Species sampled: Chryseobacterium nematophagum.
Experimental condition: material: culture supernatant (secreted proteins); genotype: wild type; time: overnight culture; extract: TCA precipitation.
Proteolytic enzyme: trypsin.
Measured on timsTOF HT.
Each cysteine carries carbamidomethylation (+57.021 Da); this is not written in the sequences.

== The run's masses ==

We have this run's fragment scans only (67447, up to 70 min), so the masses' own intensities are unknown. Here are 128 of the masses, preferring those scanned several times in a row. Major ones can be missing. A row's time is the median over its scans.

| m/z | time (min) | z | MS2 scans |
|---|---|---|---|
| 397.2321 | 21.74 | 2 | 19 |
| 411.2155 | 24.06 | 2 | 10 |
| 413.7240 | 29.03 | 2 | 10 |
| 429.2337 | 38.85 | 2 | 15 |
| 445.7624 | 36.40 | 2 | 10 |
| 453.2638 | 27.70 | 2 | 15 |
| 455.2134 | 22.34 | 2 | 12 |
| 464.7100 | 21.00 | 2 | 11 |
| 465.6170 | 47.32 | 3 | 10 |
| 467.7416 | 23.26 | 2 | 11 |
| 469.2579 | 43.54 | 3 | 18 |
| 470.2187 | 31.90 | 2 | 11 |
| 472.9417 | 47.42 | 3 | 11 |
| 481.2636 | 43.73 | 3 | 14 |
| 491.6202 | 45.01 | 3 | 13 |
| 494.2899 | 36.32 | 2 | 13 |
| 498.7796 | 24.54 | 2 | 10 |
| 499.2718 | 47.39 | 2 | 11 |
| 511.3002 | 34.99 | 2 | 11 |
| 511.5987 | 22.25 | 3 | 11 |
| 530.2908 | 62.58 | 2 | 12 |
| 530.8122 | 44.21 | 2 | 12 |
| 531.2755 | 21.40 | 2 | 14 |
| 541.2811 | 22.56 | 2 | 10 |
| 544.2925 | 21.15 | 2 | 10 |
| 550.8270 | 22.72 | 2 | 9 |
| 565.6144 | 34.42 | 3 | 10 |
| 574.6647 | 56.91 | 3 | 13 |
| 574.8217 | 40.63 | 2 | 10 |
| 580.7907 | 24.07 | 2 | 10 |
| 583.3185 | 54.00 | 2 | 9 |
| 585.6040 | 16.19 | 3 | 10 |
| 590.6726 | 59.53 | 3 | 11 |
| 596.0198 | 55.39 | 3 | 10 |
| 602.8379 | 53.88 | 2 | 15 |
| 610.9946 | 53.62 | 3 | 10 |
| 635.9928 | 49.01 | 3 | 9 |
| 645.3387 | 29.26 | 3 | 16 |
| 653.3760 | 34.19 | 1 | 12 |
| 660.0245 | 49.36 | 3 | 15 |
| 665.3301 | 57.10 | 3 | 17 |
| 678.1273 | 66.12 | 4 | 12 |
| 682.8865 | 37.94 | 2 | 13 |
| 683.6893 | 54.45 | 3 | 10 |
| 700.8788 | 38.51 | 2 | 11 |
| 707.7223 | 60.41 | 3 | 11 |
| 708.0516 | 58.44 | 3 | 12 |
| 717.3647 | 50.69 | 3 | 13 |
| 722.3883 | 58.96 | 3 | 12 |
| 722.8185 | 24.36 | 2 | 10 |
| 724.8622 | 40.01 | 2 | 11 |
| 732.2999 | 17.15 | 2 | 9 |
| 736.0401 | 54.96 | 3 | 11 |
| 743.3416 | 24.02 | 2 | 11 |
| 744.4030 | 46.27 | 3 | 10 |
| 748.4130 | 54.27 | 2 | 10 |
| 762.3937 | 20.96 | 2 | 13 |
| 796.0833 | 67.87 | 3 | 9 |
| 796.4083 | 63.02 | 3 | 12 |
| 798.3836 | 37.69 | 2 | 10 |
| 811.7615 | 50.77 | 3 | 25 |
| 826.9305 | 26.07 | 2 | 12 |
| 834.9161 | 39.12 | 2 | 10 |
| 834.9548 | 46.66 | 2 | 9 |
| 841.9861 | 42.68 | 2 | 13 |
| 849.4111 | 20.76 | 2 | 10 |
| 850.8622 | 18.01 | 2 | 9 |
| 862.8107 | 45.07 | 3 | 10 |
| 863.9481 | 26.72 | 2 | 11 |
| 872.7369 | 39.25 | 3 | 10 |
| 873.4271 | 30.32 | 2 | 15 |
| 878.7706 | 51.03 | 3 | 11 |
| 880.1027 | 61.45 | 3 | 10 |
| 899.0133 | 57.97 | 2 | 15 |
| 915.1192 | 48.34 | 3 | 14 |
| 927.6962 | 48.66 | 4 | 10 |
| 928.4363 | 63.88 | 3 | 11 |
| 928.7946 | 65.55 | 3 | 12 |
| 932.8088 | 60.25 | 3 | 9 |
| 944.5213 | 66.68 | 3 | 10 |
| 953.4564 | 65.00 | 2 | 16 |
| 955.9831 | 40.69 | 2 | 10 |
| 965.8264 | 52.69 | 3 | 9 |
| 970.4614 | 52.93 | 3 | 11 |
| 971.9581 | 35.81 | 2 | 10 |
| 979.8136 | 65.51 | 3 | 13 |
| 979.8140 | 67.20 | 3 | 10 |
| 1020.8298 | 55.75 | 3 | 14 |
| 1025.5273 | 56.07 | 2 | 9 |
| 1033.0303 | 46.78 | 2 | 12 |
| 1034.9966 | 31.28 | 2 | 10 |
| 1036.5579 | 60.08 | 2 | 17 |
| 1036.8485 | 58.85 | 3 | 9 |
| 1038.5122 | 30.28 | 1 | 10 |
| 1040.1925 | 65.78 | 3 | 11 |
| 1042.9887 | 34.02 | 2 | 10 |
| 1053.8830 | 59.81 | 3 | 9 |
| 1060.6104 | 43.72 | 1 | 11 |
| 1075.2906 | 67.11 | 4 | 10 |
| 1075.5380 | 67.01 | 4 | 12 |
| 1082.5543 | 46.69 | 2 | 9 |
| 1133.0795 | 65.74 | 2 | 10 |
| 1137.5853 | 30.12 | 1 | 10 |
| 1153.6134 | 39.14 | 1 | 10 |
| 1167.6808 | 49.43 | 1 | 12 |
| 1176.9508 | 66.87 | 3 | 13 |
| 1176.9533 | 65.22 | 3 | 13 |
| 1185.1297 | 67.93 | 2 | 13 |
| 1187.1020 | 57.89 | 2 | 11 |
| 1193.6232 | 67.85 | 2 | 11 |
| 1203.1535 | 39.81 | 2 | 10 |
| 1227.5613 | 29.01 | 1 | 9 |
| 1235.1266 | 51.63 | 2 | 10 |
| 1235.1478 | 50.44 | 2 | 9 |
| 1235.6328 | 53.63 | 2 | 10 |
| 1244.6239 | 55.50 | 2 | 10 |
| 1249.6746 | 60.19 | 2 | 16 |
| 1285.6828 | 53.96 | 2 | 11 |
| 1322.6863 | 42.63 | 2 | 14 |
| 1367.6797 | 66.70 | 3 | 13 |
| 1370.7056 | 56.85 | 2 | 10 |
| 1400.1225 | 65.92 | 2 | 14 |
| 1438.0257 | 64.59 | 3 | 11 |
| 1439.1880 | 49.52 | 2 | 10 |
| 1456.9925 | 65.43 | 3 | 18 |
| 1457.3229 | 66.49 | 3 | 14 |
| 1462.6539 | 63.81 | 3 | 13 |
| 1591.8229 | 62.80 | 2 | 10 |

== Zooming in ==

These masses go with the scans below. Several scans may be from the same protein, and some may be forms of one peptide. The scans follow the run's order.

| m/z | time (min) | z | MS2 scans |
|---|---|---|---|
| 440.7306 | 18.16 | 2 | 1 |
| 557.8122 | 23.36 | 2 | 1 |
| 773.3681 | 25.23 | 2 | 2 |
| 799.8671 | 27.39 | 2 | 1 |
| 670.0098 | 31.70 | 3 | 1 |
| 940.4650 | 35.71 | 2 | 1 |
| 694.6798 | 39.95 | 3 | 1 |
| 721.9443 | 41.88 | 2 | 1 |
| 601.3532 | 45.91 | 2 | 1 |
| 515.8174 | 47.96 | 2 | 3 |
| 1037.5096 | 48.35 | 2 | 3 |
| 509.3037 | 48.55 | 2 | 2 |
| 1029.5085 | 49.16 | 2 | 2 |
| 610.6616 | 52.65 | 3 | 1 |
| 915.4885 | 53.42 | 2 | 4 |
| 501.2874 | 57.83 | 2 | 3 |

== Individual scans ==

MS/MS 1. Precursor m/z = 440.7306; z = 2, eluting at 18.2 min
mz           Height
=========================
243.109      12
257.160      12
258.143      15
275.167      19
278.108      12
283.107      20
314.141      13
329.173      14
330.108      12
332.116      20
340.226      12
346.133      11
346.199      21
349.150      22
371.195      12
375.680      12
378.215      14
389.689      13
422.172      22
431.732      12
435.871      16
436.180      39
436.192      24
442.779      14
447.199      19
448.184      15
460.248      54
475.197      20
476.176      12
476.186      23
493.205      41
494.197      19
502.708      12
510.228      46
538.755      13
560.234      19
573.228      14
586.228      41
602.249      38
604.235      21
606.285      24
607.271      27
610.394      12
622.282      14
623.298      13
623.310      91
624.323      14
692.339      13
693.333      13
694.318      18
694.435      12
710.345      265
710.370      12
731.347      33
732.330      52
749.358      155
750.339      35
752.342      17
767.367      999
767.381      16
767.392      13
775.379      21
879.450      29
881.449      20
Fragment assignments: 275.167 [y2], 460.248 [y4], 623.310 [y5], 710.345 [y6], 767.367 [y7], 258.143 [b3], 606.285 [b6], 257.160 [y2-H2O], 749.358 [y7-H2O], 750.339 [y7-NH3], 349.150 [int. YNA], 436.180 [int. SYNA]
First choice: IGSYNAQK [0.99]

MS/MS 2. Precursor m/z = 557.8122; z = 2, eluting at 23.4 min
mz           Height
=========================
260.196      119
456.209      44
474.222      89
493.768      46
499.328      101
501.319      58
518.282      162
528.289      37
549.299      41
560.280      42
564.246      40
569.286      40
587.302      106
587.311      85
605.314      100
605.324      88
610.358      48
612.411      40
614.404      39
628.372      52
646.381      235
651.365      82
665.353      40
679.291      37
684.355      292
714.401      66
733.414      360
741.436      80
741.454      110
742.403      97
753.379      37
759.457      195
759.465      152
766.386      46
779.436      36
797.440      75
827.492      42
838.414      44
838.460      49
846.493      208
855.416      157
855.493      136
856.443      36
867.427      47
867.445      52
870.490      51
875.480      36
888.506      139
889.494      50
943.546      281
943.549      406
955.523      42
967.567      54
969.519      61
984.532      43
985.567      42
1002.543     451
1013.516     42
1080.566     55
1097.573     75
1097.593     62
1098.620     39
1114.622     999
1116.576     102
Fragment assignments: 260.196 [y2], 605.314 [y5], 733.414 [y6], 846.493 [y7], 943.546 [y8], 855.416 [b8], 587.302 [y5-H2O], 549.299 [prec-NH3 2+]
First choice: GNPLKETDIK [0.70]; GNPLKETDLK [0.30]

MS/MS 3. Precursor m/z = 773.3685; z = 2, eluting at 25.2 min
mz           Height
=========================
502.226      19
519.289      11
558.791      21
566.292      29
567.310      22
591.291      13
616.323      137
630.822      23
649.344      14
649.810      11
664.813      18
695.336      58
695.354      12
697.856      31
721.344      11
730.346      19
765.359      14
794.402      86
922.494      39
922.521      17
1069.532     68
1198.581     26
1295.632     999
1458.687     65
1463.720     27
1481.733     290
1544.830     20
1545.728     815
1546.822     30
Fragment assignments: 566.292 [y4], 695.336 [y5], 794.402 [y6], 922.494 [y7], 1069.532 [y8], 1198.581 [y9], 1295.632 [y10], 1458.687 [y11], 721.344 [y11-NH3 2+], 1545.728 [prec], 730.346 [int. PEM(+15.99)KVE]
First choice: SYPEM(+15.99)KVEYVER [0.99]

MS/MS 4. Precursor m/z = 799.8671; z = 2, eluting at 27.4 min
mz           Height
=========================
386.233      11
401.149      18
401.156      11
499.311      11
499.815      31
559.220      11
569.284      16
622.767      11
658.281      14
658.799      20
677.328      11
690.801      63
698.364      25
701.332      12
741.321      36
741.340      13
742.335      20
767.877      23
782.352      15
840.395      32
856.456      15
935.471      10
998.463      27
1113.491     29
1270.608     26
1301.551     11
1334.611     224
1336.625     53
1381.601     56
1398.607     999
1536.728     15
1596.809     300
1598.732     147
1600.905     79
Fragment assignments: 569.284 [y4], 741.321 [y6], 840.395 [y7], 998.463 [y9], 1113.491 [y10], 622.767 [y11 2+], 1301.551 [y12], 1398.607 [y13], 658.281 [b7], 677.328 [y6-CH4SO], 1334.611 [y13-CH4SO], 690.801 [y13-H2O 2+], 401.149 [int. PGMD], 559.220 [int. PGMDGT]
First choice: SIPGMDGTVGDM(+15.99)M(+15.99)KK [0.99]

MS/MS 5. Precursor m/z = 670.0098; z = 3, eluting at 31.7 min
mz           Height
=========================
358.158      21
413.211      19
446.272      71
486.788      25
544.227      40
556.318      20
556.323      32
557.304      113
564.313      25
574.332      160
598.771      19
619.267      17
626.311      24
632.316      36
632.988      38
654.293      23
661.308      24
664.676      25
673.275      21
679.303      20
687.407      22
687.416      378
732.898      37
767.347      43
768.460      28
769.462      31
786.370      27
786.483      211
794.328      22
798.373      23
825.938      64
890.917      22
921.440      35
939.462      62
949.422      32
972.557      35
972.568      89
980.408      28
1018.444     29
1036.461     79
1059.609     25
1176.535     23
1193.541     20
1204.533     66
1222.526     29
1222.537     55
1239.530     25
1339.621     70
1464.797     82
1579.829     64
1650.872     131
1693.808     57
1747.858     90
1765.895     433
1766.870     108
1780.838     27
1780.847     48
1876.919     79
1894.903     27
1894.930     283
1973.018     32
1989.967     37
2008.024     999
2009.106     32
Fragment assignments: 446.272 [y4], 574.332 [y5], 687.416 [y6], 786.483 [y7], 972.568 [y8], 486.788 [y8 2+], 1059.609 [y9], 1464.797 [y12], 732.898 [y12 2+], 1579.829 [y13], 1650.872 [y14], 825.938 [y14 2+], 1765.895 [y15], 1894.930 [y16], 632.316 [y16 3+], 358.158 [b3], 544.227 [b5], 786.370 [b7], 949.422 [b8], 1036.461 [b9], 1222.537 [b10], 661.308 [b11 2+], 557.304 [y5-NH3], 769.462 [y7-NH3], 1747.858 [y15-H2O], 1876.919 [y16-H2O], 939.462 [y16-NH3 2+], 1018.444 [b9-H2O], 1204.533 [b10-H2O], 921.440 [a8], 2008.024 [prec]
First choice: IEDADKNYSWVLQGNKK [0.99]

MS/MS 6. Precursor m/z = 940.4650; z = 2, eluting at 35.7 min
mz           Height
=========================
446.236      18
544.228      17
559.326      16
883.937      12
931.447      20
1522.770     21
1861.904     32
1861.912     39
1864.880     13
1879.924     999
Against scan 5, this peptide measures about 128.09 Da lighter. Shared peaks include that scan's b5. Moved by the same mass: scan 5's y5 to 446.236 (y4 here), y6 to 559.326 (y5 here), y14 to 1522.770 (y13 here).
Fragment assignments: 446.236 [y4], 559.326 [y5], 1522.770 [y13], 883.937 [y15 2+], 544.228 [b5], 931.447 [prec-H2O 2+], 1879.924 [prec]
First choice: IEDADKNYSWVLQGNK [0.90]

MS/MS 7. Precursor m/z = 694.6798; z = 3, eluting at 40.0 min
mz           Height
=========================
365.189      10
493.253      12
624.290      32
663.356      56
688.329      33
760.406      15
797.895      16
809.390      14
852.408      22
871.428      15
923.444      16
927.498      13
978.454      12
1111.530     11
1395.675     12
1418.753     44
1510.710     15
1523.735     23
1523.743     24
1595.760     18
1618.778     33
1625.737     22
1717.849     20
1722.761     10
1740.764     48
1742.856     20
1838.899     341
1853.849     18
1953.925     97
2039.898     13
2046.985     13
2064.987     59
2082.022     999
Fragment assignments: 365.189 [y3], 1523.735 [y13], 797.895 [y14 2+], 871.428 [y15 2+], 1838.899 [y16], 1953.925 [y17], 1618.778 [b14], 1717.849 [b15], 2082.022 [prec]
First choice: KDPFATVRPMMTQDVMSK [0.90]

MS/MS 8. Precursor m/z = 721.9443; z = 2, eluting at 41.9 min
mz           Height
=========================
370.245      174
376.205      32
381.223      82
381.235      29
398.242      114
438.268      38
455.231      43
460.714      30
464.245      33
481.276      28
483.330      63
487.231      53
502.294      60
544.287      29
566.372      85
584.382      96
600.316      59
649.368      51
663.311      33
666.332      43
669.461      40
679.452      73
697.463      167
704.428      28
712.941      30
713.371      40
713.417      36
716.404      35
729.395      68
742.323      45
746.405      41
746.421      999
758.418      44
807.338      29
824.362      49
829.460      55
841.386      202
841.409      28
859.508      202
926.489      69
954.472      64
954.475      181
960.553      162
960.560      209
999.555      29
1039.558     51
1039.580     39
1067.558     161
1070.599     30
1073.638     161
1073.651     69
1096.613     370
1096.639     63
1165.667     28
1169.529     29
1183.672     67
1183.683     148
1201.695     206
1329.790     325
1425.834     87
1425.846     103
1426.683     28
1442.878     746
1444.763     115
Fragment assignments: 502.294 [y4], 649.368 [y5], 746.421 [y6], 859.508 [y7], 960.553 [y8], 1073.638 [y9], 1201.695 [y10], 1329.790 [y11], 370.245 [b3], 483.330 [b4], 584.382 [b5], 697.463 [b6], 1183.683 [b10], 729.395 [y6-NH3], 566.372 [b5-H2O], 679.452 [b6-H2O], 1165.667 [b10-H2O], 712.941 [prec-H2O 2+], 1442.878 [prec], 487.231 [int. PFNQ], 600.316 [int. PFNQL]
First choice: IKQLTIPFNQLK [0.99]

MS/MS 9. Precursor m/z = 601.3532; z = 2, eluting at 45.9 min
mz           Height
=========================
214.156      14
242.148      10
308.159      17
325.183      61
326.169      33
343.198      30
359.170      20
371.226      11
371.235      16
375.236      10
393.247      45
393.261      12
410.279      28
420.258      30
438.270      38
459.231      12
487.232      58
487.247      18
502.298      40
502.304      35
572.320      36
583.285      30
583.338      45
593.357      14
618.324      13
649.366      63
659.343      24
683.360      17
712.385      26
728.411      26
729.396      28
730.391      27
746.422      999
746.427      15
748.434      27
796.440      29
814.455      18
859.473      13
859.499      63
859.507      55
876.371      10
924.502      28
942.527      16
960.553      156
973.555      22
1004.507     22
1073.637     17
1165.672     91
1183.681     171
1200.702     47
Against scan 8, this peptide measures about 241.18 Da lighter. Shared peaks include scan 8's y4, y5, y6, y7, y8 and y9. Moved by the same mass: scan 8's b4 to 242.148 (b2 here), b5 to 343.198 (b3 here).
Fragment assignments: 502.298 [y4], 649.366 [y5], 325.183 [y5 2+], 746.422 [y6], 859.507 [y7], 960.553 [y8], 1073.637 [y9], 242.148 [b2], 343.198 [b3], 814.455 [b7], 371.226 [y3-NH3], 729.396 [y6-NH3], 326.169 [b3-NH3], 438.270 [b4-H2O], 796.440 [b7-H2O], 924.502 [b8-H2O], 214.156 [a2], 359.170 [int. PFN], 487.232 [int. PFNQ]
First choice: QLTIPFNQLK [0.99]

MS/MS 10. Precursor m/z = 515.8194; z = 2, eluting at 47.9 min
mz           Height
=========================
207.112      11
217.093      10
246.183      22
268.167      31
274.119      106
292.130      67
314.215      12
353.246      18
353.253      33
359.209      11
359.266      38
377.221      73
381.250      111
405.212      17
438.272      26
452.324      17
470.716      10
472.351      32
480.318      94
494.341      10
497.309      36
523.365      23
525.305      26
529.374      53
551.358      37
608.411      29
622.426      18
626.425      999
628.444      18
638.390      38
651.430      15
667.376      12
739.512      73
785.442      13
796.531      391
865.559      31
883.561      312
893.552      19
Fragment assignments: 246.183 [y2], 359.266 [y3], 472.351 [y4], 529.374 [y5], 626.425 [y6], 739.512 [y7], 796.531 [y8], 883.561 [y9], 292.130 [b3], 405.212 [b4], 865.559 [y9-H2O], 274.119 [b3-H2O], 207.112 [a2], 377.221 [a4], 268.167 [int. GLP], 381.250 [int. LPGL], 480.318 [int. PGLIV]
First choice: FSGLPGLIVK [0.99]

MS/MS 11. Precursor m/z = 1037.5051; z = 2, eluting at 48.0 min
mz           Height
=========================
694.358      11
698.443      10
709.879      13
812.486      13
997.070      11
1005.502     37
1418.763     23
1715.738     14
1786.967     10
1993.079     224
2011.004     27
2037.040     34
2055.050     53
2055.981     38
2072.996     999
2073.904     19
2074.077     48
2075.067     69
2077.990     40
Fragment assignments: 698.443 [y6], 812.486 [y7], 1715.738 [b14], 1005.502 [prec-CH4SO 2+]
First choice: M(+15.99)YKDFFNANDNPIELVK [0.60]; something else [0.40]

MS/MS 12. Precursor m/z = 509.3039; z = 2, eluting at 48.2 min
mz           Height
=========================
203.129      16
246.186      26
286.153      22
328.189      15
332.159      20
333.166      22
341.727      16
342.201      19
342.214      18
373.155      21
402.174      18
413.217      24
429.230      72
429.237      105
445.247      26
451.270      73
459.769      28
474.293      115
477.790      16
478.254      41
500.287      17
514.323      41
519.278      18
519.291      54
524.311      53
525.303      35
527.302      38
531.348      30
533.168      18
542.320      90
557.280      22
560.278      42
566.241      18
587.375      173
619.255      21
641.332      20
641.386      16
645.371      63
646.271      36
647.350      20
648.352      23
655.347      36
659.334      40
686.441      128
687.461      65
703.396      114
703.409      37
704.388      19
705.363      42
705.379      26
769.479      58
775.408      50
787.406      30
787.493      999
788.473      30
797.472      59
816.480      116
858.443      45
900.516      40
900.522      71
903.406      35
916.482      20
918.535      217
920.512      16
Fragment assignments: 246.186 [y2], 474.293 [y4], 587.375 [y5], 686.441 [y6], 787.493 [y7], 918.535 [y8], 459.769 [y8 2+], 332.159 [b3], 659.334 [b6], 769.479 [y7-H2O], 900.522 [y8-H2O], 413.217 [b4-H2O], 641.332 [b6-H2O], 328.189 [int. VLD], 342.201 [int. LDI], 429.230 [int. TVLD], 445.247 [int. MTVL]
First choice: VMTVLDIVK [0.99]

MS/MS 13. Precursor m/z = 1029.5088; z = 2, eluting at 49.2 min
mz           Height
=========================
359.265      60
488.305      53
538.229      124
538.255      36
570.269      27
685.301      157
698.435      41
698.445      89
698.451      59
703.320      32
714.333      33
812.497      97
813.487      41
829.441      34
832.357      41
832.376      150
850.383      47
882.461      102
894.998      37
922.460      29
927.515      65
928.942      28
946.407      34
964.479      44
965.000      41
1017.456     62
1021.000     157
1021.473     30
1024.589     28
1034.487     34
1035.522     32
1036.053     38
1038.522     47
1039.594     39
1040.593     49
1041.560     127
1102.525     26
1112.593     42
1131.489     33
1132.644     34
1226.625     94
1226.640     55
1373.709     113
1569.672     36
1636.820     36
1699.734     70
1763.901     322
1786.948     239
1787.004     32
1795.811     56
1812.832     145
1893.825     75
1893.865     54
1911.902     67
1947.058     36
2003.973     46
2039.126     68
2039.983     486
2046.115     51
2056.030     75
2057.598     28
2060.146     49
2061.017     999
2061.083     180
Fragment assignments: 359.265 [y3], 488.305 [y4], 698.445 [y6], 812.497 [y7], 927.515 [y8], 1041.560 [y9], 1112.593 [y10], 1226.640 [y11], 1373.709 [y12], 1763.901 [y15], 882.461 [y15 2+], 538.229 [b4], 685.301 [b5], 832.376 [b6], 946.407 [b7], 1017.456 [b8], 1131.489 [b9], 1699.734 [b14], 850.383 [b14 2+], 1812.832 [b15], 1911.902 [b16], 1795.811 [b15-NH3], 1893.865 [b16-H2O], 1021.000 [prec-NH3 2+]
First choice: MYKDFFNANDNPIELVK [0.99]

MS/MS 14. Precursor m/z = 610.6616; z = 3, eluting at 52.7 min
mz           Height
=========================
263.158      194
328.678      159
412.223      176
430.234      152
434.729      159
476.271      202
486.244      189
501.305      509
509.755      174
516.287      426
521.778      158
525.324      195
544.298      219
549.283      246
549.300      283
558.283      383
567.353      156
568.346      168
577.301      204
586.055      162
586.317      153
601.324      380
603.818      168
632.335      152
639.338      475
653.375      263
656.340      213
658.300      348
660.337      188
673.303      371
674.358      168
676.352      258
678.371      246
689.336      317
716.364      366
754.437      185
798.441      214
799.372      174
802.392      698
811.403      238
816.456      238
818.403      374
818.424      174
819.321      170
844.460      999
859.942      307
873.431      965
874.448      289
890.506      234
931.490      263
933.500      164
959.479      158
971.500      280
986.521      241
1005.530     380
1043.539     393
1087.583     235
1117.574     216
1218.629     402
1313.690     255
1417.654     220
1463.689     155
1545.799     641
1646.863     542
Fragment assignments: 476.271 [y4], 639.338 [y5], 802.392 [y6], 873.431 [y7], 986.521 [y8], 1043.539 [y9], 577.301 [b6], 674.358 [b7], 844.460 [b9], 656.340 [b7-H2O], 549.300 [a6]
First choice: IASGFTPLGIAYYETVK [0.99]
Probable co-eluting peptide: IATLDVMGVLDAMPEKK (3+, m/z 610.99): 501.305 [y4], 931.490 [y8], 1087.583 [y10], 1218.629 [y11], 1545.799 [y14], 1646.863 [y15]

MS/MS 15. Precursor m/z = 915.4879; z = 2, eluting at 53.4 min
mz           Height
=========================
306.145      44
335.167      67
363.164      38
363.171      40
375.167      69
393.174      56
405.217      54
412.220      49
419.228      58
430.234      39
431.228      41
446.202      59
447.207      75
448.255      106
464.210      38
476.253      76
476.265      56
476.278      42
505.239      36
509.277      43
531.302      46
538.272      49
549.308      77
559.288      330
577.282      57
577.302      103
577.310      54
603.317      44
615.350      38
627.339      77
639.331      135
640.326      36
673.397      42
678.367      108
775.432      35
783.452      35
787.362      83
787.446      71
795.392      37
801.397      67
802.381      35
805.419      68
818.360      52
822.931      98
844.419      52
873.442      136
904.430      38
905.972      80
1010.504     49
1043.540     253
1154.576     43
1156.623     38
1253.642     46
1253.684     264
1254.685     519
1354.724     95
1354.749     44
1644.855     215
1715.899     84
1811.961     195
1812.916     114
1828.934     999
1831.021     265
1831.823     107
Same neutral mass as scan 14, in a different charge state. Shared peaks include scan 14's b6, y4, y5, y7 and y9.
Fragment assignments: 476.265 [y4], 639.331 [y5], 873.442 [y7], 1043.540 [y9], 1156.623 [y10], 1253.684 [y11], 627.339 [y11 2+], 476.253 [b5], 577.302 [b6], 787.446 [b8], 1354.724 [b13], 559.288 [b6-H2O], 448.255 [a5], 549.308 [a6], 306.145 [int. GFT], 363.171 [int. ASGF], 405.217 [int. GIAY], 615.350 [int. PLGIAY]
First choice: IASGFTPLGIAYYETVK [0.90]

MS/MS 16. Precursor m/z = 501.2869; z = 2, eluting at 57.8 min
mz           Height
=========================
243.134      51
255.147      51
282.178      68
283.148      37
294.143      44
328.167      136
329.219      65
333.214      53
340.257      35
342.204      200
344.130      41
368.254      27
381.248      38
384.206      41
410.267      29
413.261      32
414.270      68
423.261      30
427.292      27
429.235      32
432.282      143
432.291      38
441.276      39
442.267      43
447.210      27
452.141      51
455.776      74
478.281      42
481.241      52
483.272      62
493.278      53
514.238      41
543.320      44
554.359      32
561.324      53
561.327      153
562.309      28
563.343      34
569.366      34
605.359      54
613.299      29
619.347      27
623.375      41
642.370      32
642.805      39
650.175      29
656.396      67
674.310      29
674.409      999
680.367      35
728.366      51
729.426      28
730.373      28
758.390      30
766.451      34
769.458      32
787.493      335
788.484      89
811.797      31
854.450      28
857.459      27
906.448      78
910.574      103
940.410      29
Fragment assignments: no assignments
First choice: no reliable match

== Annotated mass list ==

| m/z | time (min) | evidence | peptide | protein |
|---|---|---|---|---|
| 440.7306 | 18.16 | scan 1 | IGSYNAQK | GLPGLI family protein (A0A3M7LDD4) |
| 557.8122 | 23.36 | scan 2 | GNPLKETDIK (I or L uncertain) | Leucine-rich repeat domain-containing protein (A0A3M7LBI9) |
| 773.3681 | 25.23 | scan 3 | SYPEM(+15.99)KVEYVER | GLPGLI family protein (A0A3M7LDD4) |
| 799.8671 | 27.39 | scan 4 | SIPGMDGTVGDM(+15.99)M(+15.99)KK | GLPGLI family protein (A0A3M7LDD4) |
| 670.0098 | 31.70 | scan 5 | IEDADKNYSWVLQGNKK | GLPGLI family protein (A0A3M7LDD4) |
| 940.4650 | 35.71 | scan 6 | IEDADKNYSWVLQGNK | GLPGLI family protein (A0A3M7LDD4) |
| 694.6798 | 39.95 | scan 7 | KDPFATVRPMMTQDVMSK | GLPGLI family protein (A0A3M7LDD4) |
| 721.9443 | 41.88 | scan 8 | IKQLTIPFNQLK | Leucine-rich repeat domain-containing protein (A0A3M7LBI9) |
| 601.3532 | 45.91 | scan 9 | QLTIPFNQLK | Leucine-rich repeat domain-containing protein (A0A3M7LBI9) |
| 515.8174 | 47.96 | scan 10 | FSGLPGLIVK | GLPGLI family protein (A0A3M7LDD4) |
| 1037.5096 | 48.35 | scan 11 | M(+15.99)YKDFFNANDNPIELVK (uncertain) | GLPGLI family protein (A0A3M7LDD4), if the peptide is right |
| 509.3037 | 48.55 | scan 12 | VMTVLDIVK | GLPGLI family protein (A0A3M7LDD4) |
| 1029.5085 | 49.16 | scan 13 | MYKDFFNANDNPIELVK | GLPGLI family protein (A0A3M7LDD4) |
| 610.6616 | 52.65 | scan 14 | IASGFTPLGIAYYETVK | GLPGLI family protein (A0A3M7LDD4) |
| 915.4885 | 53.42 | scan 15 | IASGFTPLGIAYYETVK | GLPGLI family protein (A0A3M7LDD4) |
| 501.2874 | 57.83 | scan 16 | not assigned | - |

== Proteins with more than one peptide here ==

- Scans 1, 3, 4, 5, 6, 7, 10, 12, 13, 14 and 15: 10 peptides of GLPGLI family protein (D1632_01950, A0A3M7LDD4). These scans cover residues 48-56, 105-133, 145-152, 179-205, 242-274 and 278-294 of its 298 residues. Scan 11 may belong here too.
- Scans 2, 8 and 9: 3 peptides of Leucine-rich repeat domain-containing protein (D1632_07175, A0A3M7LBI9). These scans cover residues 140-151 and 189-198 of its 213 residues.